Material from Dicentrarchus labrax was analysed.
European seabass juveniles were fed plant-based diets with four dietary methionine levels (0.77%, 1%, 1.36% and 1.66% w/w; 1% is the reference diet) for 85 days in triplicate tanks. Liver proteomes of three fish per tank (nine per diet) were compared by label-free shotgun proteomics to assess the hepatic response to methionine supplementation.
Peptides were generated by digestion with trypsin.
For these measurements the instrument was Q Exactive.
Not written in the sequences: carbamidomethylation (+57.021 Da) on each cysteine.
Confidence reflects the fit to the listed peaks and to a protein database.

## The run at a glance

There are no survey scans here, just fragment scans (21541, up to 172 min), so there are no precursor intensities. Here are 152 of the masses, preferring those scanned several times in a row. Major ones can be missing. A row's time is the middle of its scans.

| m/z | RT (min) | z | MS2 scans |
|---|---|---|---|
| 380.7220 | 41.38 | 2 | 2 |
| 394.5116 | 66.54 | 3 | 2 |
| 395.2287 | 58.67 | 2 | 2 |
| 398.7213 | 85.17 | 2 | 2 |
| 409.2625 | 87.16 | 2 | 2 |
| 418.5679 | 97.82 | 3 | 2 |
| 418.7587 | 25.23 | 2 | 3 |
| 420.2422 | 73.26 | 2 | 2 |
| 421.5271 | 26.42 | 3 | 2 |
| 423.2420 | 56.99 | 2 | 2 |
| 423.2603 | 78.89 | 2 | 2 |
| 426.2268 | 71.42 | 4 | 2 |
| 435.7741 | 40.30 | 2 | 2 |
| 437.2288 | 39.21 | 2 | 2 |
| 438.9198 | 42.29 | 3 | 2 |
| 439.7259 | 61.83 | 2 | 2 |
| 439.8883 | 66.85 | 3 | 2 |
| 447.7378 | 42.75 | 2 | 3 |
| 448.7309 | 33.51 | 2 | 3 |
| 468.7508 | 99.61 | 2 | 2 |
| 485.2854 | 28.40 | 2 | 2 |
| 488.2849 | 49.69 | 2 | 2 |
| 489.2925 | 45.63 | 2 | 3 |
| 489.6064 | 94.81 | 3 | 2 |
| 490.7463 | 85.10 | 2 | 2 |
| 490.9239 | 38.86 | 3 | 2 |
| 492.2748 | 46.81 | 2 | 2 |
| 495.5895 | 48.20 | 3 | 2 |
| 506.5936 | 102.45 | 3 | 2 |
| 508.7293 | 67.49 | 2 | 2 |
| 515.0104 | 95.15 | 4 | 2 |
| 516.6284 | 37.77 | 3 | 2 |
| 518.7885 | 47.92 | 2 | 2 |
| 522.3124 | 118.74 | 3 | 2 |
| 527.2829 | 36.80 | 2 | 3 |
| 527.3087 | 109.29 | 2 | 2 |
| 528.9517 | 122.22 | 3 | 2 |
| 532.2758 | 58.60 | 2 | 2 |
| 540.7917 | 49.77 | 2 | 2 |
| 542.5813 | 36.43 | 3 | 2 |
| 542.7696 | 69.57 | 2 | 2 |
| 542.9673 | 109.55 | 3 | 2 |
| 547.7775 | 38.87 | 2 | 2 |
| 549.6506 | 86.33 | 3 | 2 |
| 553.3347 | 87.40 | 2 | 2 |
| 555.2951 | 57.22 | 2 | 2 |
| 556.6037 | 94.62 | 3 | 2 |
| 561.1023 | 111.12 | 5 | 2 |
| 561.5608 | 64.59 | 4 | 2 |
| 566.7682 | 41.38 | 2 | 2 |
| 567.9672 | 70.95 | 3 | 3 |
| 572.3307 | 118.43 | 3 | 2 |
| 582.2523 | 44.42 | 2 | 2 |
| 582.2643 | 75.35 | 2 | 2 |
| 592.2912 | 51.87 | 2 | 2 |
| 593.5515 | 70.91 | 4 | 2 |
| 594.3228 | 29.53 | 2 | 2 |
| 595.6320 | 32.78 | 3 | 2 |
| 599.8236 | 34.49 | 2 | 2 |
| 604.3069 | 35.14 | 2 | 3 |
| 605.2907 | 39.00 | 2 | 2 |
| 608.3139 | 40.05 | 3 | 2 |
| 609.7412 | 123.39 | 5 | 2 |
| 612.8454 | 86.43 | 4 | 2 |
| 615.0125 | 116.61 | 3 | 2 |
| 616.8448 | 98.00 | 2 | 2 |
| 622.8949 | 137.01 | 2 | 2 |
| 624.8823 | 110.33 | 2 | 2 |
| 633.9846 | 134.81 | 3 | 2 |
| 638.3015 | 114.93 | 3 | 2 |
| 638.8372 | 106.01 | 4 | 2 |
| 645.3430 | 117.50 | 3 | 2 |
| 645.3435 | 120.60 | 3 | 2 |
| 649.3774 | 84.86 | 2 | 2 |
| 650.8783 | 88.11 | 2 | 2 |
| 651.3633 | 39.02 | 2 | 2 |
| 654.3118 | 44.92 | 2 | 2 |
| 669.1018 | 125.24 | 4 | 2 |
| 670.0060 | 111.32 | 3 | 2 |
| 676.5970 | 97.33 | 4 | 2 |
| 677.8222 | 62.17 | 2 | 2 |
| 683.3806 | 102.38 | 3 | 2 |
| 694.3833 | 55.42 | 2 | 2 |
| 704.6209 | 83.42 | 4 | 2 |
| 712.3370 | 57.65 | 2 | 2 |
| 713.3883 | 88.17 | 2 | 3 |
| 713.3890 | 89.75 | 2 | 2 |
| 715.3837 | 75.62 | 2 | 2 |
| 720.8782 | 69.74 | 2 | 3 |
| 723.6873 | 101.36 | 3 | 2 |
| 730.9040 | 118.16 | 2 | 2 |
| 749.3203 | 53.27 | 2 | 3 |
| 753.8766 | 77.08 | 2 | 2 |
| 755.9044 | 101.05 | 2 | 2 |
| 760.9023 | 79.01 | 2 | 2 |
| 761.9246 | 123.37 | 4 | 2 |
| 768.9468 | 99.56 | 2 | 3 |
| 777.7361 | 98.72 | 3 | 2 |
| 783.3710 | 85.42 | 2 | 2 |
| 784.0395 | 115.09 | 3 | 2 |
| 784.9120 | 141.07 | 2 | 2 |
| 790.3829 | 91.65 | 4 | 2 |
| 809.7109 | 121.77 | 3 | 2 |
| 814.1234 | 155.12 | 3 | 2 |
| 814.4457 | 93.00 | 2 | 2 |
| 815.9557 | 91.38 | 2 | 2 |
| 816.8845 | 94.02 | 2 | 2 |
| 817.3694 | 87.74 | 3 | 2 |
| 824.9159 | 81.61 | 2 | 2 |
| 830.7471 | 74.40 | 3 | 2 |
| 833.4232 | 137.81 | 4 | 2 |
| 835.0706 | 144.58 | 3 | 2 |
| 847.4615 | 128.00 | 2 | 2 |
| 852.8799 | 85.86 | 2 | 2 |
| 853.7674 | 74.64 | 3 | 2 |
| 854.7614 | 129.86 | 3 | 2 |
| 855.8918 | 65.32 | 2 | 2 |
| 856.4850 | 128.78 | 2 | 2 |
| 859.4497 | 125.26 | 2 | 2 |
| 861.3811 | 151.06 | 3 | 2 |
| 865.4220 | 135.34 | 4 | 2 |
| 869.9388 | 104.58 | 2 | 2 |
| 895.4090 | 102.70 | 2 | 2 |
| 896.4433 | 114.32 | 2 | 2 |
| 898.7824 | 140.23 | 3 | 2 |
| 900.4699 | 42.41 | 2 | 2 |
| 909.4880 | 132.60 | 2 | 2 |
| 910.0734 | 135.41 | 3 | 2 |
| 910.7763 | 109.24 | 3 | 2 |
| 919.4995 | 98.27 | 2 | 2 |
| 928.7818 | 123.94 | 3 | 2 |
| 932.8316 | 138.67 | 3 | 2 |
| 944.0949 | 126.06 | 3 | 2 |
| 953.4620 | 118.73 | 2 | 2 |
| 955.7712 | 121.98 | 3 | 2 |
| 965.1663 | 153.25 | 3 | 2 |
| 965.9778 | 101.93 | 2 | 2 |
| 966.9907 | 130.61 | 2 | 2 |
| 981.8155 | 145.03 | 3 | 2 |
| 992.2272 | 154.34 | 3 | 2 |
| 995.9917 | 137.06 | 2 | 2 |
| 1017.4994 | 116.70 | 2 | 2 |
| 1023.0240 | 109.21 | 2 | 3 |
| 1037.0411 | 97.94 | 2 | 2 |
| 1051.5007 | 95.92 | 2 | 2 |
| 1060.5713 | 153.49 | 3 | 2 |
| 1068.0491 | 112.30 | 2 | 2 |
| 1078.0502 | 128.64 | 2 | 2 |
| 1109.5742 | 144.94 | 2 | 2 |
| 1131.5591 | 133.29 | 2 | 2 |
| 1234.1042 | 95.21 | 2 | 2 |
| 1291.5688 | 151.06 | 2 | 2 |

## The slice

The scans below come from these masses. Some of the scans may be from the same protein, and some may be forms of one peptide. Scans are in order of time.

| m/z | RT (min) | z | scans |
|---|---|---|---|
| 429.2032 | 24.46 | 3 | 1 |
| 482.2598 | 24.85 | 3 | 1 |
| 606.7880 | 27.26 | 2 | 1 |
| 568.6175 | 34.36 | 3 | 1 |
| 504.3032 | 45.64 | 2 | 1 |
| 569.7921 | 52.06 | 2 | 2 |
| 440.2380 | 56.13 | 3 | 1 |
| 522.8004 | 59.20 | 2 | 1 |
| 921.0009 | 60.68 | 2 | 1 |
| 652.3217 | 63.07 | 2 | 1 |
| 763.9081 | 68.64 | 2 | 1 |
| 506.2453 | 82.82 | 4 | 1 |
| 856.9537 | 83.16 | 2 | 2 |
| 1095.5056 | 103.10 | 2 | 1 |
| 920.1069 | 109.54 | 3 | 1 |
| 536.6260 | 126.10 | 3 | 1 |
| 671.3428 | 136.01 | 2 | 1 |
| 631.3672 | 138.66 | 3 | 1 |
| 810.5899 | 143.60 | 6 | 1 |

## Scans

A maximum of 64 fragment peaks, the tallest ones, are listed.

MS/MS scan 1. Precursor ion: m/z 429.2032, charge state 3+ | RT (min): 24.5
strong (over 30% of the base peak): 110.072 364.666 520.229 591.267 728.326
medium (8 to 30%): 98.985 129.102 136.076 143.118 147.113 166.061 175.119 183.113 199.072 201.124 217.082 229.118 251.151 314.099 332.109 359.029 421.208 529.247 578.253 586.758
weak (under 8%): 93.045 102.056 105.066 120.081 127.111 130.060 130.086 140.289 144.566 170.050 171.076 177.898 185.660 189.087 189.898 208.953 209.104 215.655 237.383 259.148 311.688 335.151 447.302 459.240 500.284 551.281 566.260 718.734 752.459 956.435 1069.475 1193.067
Peak identities: y1+ (175.12) | y2+ (335.15) | y4+ (520.23) | y5+ (591.27) | y6+ (728.33) | y6++ (364.67) | y7++ (421.21) | y8+ (956.44) | y9++ (529.25) | y10++ (586.76) | b2+ (229.12) | a2+ (201.12) | int. DT-CO (189.09) | int. DT-H2O (199.07) | int. HA (209.10) | int. DT (217.08) | int. IH (251.15) | int. DTD-H2O (314.10) | int. DTD (332.11) | imm(H) (110.07)
Best candidate: LDTDIHANACR - 0.99
Source protein: Selenocysteine-specific elongation factor (eefsec, A0A8C4F7U8)

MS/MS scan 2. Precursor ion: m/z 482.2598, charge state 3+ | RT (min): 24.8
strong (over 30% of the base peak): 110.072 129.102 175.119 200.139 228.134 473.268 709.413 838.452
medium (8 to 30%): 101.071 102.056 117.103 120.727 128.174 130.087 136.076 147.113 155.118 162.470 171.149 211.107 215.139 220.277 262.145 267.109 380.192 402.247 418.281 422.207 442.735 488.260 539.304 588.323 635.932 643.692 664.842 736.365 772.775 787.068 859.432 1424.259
Peak identities: y1+ (175.12) | y3+ (402.25) | y4+ (539.30) | y6+ (709.41) | y7+ (838.45) | y8++ (488.26) | b2+ (228.13) | b6+ (736.37) | y11-NH3++ (664.84) | b2-NH3+ (211.11) | a2+ (200.14) | int. HE (267.11) | int. EIH (380.19) | imm(Q) (101.07) | imm(E) (102.06) | imm(H) (110.07)
Best candidate: VQEIHEGLHNLR - 0.99
Source protein: Syntaxin-4 (STX4, E6ZI37)

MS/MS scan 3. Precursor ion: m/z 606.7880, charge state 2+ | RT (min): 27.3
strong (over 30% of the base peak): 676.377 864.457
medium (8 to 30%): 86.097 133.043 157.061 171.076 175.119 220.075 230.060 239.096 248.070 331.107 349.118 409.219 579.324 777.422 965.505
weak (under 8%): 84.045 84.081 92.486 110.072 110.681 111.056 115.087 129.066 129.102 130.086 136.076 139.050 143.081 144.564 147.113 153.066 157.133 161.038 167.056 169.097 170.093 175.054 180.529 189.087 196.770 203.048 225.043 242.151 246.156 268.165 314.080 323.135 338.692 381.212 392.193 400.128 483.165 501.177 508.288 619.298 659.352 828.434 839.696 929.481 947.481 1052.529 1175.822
Peak identities: y1+ (175.12) | y2+ (246.16) | y3+ (409.22) | y4+ (508.29) | y5+ (579.32) | y6+ (676.38) | y6++ (338.69) | y7+ (777.42) | y8+ (864.46) | y9+ (965.51) | y10+ (1052.53) | b2+ (248.07) | b3+ (349.12) | y3-NH3+ (392.19) | y6-NH3+ (659.35) | b2-H2O+ (230.06) | b3-H2O+ (331.11) | a1+ (133.04) | a2+ (220.08) | int. PA (169.10) | int. ST-H2O (171.08) | int. ST (189.09) | int. PAV (268.17) | imm(Y) (136.08)
Best candidate: CSTSTPAVYAR - 0.99
Source protein: chymotrypsin (LOC127351038, A0A8C4HM90)

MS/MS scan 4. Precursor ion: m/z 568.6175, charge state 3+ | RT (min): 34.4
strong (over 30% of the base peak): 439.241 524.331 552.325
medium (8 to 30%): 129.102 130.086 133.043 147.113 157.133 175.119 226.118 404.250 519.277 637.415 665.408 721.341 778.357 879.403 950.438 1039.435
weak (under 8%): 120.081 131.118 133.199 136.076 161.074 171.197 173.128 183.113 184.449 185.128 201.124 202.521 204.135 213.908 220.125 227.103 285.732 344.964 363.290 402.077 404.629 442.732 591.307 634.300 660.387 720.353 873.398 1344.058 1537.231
Peak identities: y1+ (147.11) | y4+ (404.25) | y5+ (519.28) | y6+ (634.30) | y7+ (721.34) | y8+ (778.36) | y9+ (879.40) | y10+ (1039.44) | b4+ (439.24) | b4++ (220.13) | b5+ (552.33) | b6+ (665.41) | y1-H2O+ (129.10) | y1-NH3+ (130.09) | a5+ (524.33) | a6+ (637.42) | int. TV-CO (173.13) | int. TV-H2O (183.11) | int. TV (201.12) | int. PQ (226.12) | imm(C(cam)) (133.04)
Best candidate: RGPQLICTGSDDGTVK - 0.99
Source protein: U5 small nuclear ribonucleoprotein 40 kDa protein (snrnp40, A0A8C4EI41)

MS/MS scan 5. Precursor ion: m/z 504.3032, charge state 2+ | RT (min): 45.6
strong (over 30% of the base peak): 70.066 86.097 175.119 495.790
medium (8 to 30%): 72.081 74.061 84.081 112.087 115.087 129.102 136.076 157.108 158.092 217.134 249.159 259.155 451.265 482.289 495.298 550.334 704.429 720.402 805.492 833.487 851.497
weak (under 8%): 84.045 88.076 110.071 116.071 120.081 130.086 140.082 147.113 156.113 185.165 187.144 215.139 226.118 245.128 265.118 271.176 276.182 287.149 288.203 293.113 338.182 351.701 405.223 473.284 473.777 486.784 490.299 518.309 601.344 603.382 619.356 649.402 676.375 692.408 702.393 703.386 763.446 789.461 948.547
Peak identities: y1+ (175.12) | y2+ (288.20) | y4+ (490.30) | y5+ (603.38) | y6+ (704.43) | y7+ (851.50) | b3+ (405.22) | b4+ (518.31) | b5+ (619.36) | b6+ (720.40) | b7+ (833.49) | y1-H2O+ (157.11) | y1-NH3+ (158.09) | y2-NH3+ (271.18) | b2-NH3+ (287.15) | b5-H2O+ (601.34) | b6-H2O+ (702.39) | b6-H2O++ (351.70) | a2+ (276.18) | a6+ (692.41) | a7+ (805.49) | parent-H2O++ (495.30) | parent-NH3++ (495.79) | int. TL-CO (187.14) | int. TL (215.14) | imm(T) (74.06) | imm(L/I) (86.10) | imm(R-NH3) (112.09) | imm(F) (120.08)
Best candidate: RFTLTTLR - 0.99
Source protein: Cytochrome P450 2G1 (LOC127363091, A0A8C4ENN1)

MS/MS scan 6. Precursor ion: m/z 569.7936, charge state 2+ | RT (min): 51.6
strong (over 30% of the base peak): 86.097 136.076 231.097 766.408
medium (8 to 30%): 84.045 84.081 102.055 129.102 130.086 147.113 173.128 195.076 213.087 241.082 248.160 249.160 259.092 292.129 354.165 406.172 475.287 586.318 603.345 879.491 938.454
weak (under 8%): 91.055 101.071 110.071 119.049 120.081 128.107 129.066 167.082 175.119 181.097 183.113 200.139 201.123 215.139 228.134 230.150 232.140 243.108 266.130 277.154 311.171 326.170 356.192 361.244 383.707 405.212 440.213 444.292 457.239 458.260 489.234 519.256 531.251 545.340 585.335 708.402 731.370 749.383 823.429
Peak identities: y1+ (175.12) | y2+ (232.14) | y4+ (444.29) | y5+ (545.34) | y6+ (708.40) | y7+ (823.43) | y8+ (938.45) | b2+ (201.12) | b2-H2O+ (183.11) | a2+ (173.13) | imm(L/I) (86.10) | imm(Y) (136.08)
Best candidate: VTDDYTVIGR - 0.90
Source protein: Selenocysteine-specific elongation factor (eefsec, A0A8C4F7U8)
Probable co-eluting peptide: EELYQNLTK/2 at m/z 569.29, with y1+ (147.11) | y2+ (248.16) | b2+ (259.09) | y3+ (361.24) | y4+ (475.29) | y5+ (603.35) | y6+ (766.41) | y7+ (879.49)

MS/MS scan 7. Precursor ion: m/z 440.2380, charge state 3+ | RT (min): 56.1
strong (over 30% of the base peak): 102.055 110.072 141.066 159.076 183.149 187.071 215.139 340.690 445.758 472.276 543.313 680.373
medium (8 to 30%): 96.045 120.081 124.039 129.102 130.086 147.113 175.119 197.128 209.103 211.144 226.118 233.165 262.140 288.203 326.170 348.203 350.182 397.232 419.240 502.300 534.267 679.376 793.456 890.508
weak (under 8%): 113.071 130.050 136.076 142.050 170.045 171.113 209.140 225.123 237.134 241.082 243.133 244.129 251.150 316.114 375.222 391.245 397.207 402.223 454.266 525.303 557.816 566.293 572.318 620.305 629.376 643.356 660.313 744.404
Peak identities: y1+ (147.11) | y2+ (262.14) | y3+ (375.22) | y4+ (472.28) | y5+ (543.31) | y6+ (680.37) | y6++ (340.69) | y7+ (793.46) | y7++ (397.23) | y8+ (890.51) | y8++ (445.76) | y9++ (502.30) | b2+ (187.07) | b3+ (316.11) | y1-H2O+ (129.10) | y1-NH3+ (130.09) | y2-H2O+ (244.13) | y4-H2O+ (454.27) | y5-H2O+ (525.30) | y10-H2O++ (557.82) | a2+ (159.08) | int. LP-CO (183.15) | int. HA (209.10) | int. LP (211.14) | int. EL-CO (215.14) | int. EL-H2O (225.12) | int. EL (243.13) | int. LH (251.15) | int. PLD (326.17) | int. PLH (348.20) | int. APLD (397.21) | int. PLHA (419.24) | int. PLHAPL (629.38) | imm(E) (102.06) | imm(H) (110.07)
Best candidate: GEELPLHAPLDK - 0.99
Source protein: Alpha glucosidase 2 (gaa2, A0A8C4NY26)

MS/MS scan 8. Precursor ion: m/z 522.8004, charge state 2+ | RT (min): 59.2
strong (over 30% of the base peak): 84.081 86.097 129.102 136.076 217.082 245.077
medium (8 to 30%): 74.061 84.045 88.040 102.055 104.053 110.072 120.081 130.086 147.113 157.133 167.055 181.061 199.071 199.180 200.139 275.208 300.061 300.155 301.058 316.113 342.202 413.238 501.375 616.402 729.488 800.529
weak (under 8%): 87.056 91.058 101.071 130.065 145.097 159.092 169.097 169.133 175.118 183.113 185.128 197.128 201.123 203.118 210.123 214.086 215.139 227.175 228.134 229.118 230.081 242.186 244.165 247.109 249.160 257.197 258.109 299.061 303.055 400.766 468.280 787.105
Peak identities: y1+ (147.11) | y2+ (275.21) | y4+ (501.38) | y5+ (616.40) | y6+ (729.49) | y7+ (800.53) | y7++ (400.77) | b2+ (245.08) | b3+ (316.11) | y1-H2O+ (129.10) | y1-NH3+ (130.09) | y2-H2O+ (257.20) | a1+ (88.04) | a2+ (217.08) | int. AL-CO (157.13) | int. AL (185.13) | int. LL-CO (199.18) | int. LD-CO (201.12) | int. LL (227.18) | int. LD (229.12) | int. LK (242.19) | int. ALD (300.16) | int. LDL (342.20) | int. ALDL (413.24) | imm(E-H2O) (84.05) | imm(K-NH3) (84.08) | imm(L/I) (86.10) | imm(E) (102.06)
Best candidate: DEALDLLKK - 0.99
Source protein: Proteasome subunit beta (beta 2, A0A455ZAH3)

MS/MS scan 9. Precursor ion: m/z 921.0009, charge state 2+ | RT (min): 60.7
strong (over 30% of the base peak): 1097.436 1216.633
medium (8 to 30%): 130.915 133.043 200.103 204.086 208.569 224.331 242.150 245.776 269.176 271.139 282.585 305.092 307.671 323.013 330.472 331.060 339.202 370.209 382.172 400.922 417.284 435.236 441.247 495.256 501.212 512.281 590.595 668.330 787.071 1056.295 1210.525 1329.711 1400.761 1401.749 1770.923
Peak identities: y3+ (435.24) | y10+ (1216.63) | y11+ (1329.71) | y12+ (1400.76) | b2+ (242.15) | b3+ (370.21) | b4+ (441.25) | b5+ (512.28) | b5-NH3+ (495.26) | int. QA (200.10) | int. QAA (271.14) | imm(C(cam)) (133.04)
Best candidate: LQQAALPLLSNEQCKK - 0.90
Source protein: chymotrypsin (LOC127351038, A0A8C4HM90)

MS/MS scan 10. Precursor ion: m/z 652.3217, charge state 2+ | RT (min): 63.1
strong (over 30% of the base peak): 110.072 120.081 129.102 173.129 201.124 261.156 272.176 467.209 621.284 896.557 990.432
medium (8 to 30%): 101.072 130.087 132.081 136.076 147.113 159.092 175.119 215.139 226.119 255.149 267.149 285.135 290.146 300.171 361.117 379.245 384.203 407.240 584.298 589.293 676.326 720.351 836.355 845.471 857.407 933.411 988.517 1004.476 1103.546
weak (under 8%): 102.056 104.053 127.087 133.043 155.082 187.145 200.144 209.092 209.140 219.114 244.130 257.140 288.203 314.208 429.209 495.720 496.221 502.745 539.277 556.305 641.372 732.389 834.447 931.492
Peak identities: y1+ (147.11) | y2+ (261.16) | y6+ (621.28) | y7+ (720.35) | y8+ (857.41) | y8++ (429.21) | y9+ (1004.48) | y9++ (502.75) | b2+ (300.17) | b4+ (584.30) | y1-H2O+ (129.10) | y1-NH3+ (130.09) | y2-NH3+ (244.13) | a2+ (272.18) | a4+ (556.31) | int. FHV (384.20) | imm(H) (110.07) | imm(F) (120.08) | imm(W) (159.09)
Best candidate: WIFHVGTSDNK - 0.85; alternatively SLLGPCSGIEDR - 0.05
Source protein: Apolipoprotein M (A0A8P4KDX2)

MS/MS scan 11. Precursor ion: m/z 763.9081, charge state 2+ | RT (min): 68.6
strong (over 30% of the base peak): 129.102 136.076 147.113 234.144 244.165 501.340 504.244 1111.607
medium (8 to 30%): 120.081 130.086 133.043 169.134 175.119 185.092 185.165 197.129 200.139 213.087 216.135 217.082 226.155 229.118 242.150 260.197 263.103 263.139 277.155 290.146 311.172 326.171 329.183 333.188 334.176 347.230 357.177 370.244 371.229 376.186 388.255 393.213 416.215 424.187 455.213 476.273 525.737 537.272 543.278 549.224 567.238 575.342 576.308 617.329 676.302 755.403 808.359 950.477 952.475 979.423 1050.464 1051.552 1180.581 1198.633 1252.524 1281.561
Peak identities: y1+ (147.11) | y2+ (234.14) | y3+ (347.23) | y4+ (476.27) | y5+ (575.34) | y9+ (1111.61) | y10+ (1198.63) | b2+ (200.14) | b3+ (329.18) | b4+ (416.22) | b8+ (952.48) | b9+ (1051.55) | b10+ (1180.58) | y1-H2O+ (129.10) | y1-NH3+ (130.09) | y2-H2O+ (216.14) | b3-H2O+ (311.17) | parent-NH3++ (755.40) | int. PYY (424.19) | int. PYYI (537.27) | imm(Y) (136.08)
Best candidate: KAESPYYIVELSK - 0.99
Source protein: Alpha glucosidase 2 (gaa2, A0A8C4NY26)

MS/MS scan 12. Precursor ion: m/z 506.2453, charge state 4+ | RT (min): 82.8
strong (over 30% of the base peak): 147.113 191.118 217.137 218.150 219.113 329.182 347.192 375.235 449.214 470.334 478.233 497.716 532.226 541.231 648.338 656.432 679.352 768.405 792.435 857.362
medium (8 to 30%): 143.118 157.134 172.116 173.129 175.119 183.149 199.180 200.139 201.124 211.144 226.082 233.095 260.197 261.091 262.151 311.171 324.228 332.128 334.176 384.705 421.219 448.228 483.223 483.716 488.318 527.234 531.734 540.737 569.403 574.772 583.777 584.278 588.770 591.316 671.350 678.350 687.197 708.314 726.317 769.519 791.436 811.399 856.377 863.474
Peak identities: y1+ (147.11) | y2+ (218.15) | y3+ (347.19) | y4+ (478.23) | y5+ (591.32) | y6+ (648.34) | y7+ (811.40) | b3+ (329.18) | y2-H2O+ (200.14) | y2-NH3+ (201.12) | b3-H2O+ (311.17) | b4-H2O+ (448.23) | b4-NH3+ (449.21) | b6-NH3+ (726.32) | b7-H2O+ (856.38) | b7-NH3+ (857.36) | b8-NH3++ (497.72) | b9-H2O++ (540.74) | b9-NH3++ (541.23) | int. ME-CO (233.10) | int. ME (261.09) | int. MEA (332.13) | int. LYG (334.18)
Best candidate: QSIHYNMHSLYGLMEAK - 0.99
Source protein: Alpha glucosidase 2 (gaa2, A0A8C4NY26)

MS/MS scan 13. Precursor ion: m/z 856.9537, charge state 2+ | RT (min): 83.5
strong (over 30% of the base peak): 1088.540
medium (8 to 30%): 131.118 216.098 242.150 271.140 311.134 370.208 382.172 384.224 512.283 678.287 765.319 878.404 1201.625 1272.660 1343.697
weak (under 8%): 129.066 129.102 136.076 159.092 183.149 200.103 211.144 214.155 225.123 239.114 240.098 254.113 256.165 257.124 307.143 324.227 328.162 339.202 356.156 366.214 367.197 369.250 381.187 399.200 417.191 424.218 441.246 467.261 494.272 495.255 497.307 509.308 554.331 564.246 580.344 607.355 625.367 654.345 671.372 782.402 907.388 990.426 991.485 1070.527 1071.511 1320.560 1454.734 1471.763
Against scan 9, this peptide measures about 128.09 Da lighter. The peaks in common include that scan's b2+, b3+, b4+ and b5+. Shifted by that mass: that scan's y3+ to 307.14 (y2+ here), y10+ to 1088.54 (y9+ here), y11+ to 1201.63 (y10+ here), y12+ to 1272.66 (y11+ here).
Peak identities: y2+ (307.14) | y4+ (564.25) | y5+ (678.29) | y6+ (765.32) | y7+ (878.40) | y8+ (991.49) | y9+ (1088.54) | y10+ (1201.63) | y11+ (1272.66) | y12+ (1343.70) | y13+ (1471.76) | b2+ (242.15) | b3+ (370.21) | b4+ (441.25) | b5+ (512.28) | b6+ (625.37) | y1-H2O+ (129.10) | y3-H2O+ (417.19) | y9-H2O+ (1070.53) | y9-NH3+ (1071.51) | y13-NH3+ (1454.73) | b2-NH3+ (225.12) | b4-NH3+ (424.22) | b5-H2O+ (494.27) | b5-NH3+ (495.26) | b6-H2O+ (607.36) | a2+ (214.16) | int. LP-CO (183.15) | int. QA (200.10) | int. LP (211.14) | int. AAL (256.17) | int. QQ (257.12) | int. QAA (271.14) | int. LPL (324.23) | int. QQA (328.16) | int. QAAL (384.22) | int. QQAA (399.20) | int. PLLSNE (654.35)
Best candidate: LQQAALPLLSNEQCK - 0.99
Source protein: chymotrypsin (LOC127351038, A0A8C4HM90)

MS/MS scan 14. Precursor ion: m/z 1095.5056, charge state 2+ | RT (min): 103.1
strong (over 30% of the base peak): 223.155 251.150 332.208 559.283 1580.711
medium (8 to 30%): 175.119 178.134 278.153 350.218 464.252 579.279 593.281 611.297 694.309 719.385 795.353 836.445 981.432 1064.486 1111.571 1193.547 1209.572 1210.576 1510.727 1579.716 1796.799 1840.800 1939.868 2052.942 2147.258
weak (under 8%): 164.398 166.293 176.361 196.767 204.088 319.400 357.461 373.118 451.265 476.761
Peak identities: y2+ (278.15) | y4+ (464.25) | y5+ (579.28) | y6+ (694.31) | y7+ (795.35) | y8+ (981.43) | y13+ (1579.72) | y15+ (1840.80) | y16+ (1939.87) | y17+ (2052.94) | b2+ (251.15) | b3+ (350.22) | b4+ (451.27) | b5+ (611.30) | b10+ (1209.57) | b3-H2O+ (332.21) | b5-H2O+ (593.28) | a2+ (223.16) | int. CPD (373.12) | b10+ iso1 (1210.58) | y13+ iso1 (1580.71)
Best candidate: HLVTCPDCLLWTDDSVMK - 0.99
Source protein: Apolipoprotein M (A0A8P4KDX2)

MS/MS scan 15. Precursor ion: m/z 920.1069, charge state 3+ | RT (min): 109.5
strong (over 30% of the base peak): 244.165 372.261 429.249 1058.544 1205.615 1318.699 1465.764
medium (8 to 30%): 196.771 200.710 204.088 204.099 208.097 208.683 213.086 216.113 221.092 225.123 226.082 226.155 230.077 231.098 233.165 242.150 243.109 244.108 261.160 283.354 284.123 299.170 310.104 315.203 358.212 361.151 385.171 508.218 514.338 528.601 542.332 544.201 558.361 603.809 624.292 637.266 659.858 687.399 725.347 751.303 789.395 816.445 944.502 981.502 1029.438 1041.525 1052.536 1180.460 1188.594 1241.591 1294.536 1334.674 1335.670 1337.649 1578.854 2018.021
Peak identities: y2+ (244.17) | y3+ (372.26) | y5+ (558.36) | y6+ (687.40) | y7+ (816.45) | y8+ (944.50) | y9+ (1058.54) | y10+ (1205.62) | y11+ (1318.70) | y11++ (659.86) | y12+ (1465.76) | y13+ (1578.85) | b2+ (221.09) | b4+ (508.22) | b5+ (637.27) | b6+ (751.30) | b10+ (1180.46) | y2-H2O+ (226.16) | y9-NH3+ (1041.53) | y10-NH3+ (1188.59) | int. TE-H2O (213.09) | int. GW-CO (216.11) | int. ND (230.08) | int. TE (231.10) | int. IF-CO (233.17) | int. QI (242.15) | int. NQ (243.11) | int. GW (244.11) | int. IF (261.16) | int. GQI (299.17) | int. SVK (315.20)
Best candidate: YGWTENDEGQIFIFNQEESVKPK - 0.99
Source protein: Eukaryotic translation initiation factor 3 subunit K (EIF3K, A0A8P4KAG6)

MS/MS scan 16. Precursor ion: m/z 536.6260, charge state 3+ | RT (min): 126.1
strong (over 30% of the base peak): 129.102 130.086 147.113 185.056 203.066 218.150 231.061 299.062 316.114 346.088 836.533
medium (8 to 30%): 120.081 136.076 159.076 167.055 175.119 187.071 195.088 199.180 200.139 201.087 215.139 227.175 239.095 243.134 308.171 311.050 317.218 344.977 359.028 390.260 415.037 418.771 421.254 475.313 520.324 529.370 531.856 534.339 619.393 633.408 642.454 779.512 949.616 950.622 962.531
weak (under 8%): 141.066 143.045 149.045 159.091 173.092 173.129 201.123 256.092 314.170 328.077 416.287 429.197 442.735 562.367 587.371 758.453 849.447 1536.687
Peak identities: no ion series assigned
Best candidate: no peptide assigned

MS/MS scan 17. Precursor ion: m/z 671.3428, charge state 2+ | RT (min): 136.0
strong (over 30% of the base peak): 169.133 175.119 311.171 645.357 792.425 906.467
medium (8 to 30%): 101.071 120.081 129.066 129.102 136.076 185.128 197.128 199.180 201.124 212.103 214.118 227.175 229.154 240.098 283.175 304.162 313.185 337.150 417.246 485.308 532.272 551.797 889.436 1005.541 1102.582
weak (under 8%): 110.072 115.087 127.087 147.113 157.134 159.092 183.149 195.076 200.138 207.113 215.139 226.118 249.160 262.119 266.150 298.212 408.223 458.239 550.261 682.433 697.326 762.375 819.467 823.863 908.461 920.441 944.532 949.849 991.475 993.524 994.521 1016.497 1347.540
Peak identities: y1+ (175.12) | y2+ (304.16) | y3+ (417.25) | y4+ (532.27) | y5+ (645.36) | y6+ (792.43) | y7+ (906.47) | y8+ (1005.54) | y9+ (1102.58) | y9++ (551.80) | b2+ (240.10) | b3+ (337.15) | b5+ (550.26) | b6+ (697.33) | y7-NH3+ (889.44) | a2+ (212.10) | int. PV-CO (169.13) | int. PV (197.13) | int. VN (214.12) | int. QP (226.12) | int. NF (262.12) | int. PVN (311.17) | int. PVNF (458.24) | imm(Q) (101.07) | imm(F) (120.08)
Best candidate: [Gln->pyro-Glu]-QQPVNFLDLER - 0.99
Source protein: Arylsulfatase A (arsa, A0A8C4NTJ8)

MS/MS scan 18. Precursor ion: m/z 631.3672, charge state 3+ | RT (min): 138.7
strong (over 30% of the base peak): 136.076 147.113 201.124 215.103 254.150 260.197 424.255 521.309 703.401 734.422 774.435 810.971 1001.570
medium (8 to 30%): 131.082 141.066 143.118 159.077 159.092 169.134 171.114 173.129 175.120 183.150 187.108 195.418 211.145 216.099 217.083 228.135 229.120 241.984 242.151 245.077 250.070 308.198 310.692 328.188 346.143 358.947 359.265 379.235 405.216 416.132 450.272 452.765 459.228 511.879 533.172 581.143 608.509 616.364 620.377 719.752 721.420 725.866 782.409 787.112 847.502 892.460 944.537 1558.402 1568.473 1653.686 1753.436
Peak identities: y1+ (147.11) | y2+ (260.20) | y3+ (359.27) | y5+ (616.36) | y6+ (703.40) | y7+ (774.44) | y9+ (944.54) | y10+ (1001.57) | y17++ (810.97) | b2+ (159.08) | b8+ (721.42) | b2-H2O+ (141.07) | b3-H2O+ (254.15) | a2+ (131.08) | int. AVG (228.14) | int. AAV (242.15) | int. LPP (308.20) | int. PPLA (379.24) | int. PLAAA (424.26) | int. PPLAA (450.27) | int. PPLAAA (521.31)
Best candidate: GTLPPLAAAVGGLASQEVLK - 0.99
Source protein: Ubiquitin-like modifier-activating enzyme 6 (uba6, A0A8P4KQN2)

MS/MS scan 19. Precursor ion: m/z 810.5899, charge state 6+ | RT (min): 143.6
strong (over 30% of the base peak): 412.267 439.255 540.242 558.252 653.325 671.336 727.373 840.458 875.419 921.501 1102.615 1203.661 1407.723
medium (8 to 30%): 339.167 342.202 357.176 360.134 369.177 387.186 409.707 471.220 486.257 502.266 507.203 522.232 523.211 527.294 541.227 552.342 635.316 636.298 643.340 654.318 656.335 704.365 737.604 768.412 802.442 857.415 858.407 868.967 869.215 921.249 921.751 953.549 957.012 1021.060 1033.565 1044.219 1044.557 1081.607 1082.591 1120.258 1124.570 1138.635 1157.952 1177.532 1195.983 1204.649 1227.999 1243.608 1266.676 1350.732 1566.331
Peak identities: no ion series assigned
Best candidate: unknown

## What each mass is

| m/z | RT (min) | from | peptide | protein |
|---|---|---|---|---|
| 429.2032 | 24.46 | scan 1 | LDTDIHANACR | eefsec |
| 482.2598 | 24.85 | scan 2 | VQEIHEGLHNLR | STX4 |
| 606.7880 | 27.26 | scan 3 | CSTSTPAVYAR | chymotrypsin (A0A8C4HM90) |
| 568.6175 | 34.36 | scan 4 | RGPQLICTGSDDGTVK | snrnp40 |
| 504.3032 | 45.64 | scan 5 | RFTLTTLR | Cytochrome P450 2G1 (A0A8C4ENN1) |
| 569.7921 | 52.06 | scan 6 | VTDDYTVIGR | eefsec |
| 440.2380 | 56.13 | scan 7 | GEELPLHAPLDK | gaa2 |
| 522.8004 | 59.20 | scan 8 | DEALDLLKK | beta 2 |
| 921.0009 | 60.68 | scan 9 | LQQAALPLLSNEQCKK | chymotrypsin (A0A8C4HM90) |
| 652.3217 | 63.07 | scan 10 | WIFHVGTSDNK | Apolipoprotein M (A0A8P4KDX2) |
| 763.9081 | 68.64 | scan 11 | KAESPYYIVELSK | gaa2 |
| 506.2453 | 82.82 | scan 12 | QSIHYNMHSLYGLMEAK | gaa2 |
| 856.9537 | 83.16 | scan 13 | LQQAALPLLSNEQCK | chymotrypsin (A0A8C4HM90) |
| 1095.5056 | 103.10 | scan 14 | HLVTCPDCLLWTDDSVMK | Apolipoprotein M (A0A8P4KDX2) |
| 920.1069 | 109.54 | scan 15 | YGWTENDEGQIFIFNQEESVKPK | EIF3K |
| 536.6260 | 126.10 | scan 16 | unknown | - |
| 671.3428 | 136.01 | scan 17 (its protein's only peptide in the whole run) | [Gln->pyro-Glu]-QQPVNFLDLER | arsa (rests on one peptide) |
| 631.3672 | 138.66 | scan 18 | GTLPPLAAAVGGLASQEVLK | uba6 |
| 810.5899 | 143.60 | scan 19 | unknown | - |

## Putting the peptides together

- Scans 1 and 6: 2 peptides of Selenocysteine-specific elongation factor (eefsec, A0A8C4F7U8). These scans cover residues 425-435 and 474-483 of its 585 residues.
- Scans 3, 9 and 13: 3 peptides of chymotrypsin (LOC127351038, A0A8C4HM90). These scans cover residues 174-189 and 239-249 of its 264 residues.
- Scans 7, 11 and 12: 3 peptides of Alpha glucosidase 2 (gaa2, A0A8C4NY26). These scans cover residues 238-250, 600-616 and 820-831 of its 970 residues.
- Scans 10 and 14: 2 peptides of Apolipoprotein M (A0A8P4KDX2). These scans cover residues 26-36 and 105-122 of its 184 residues.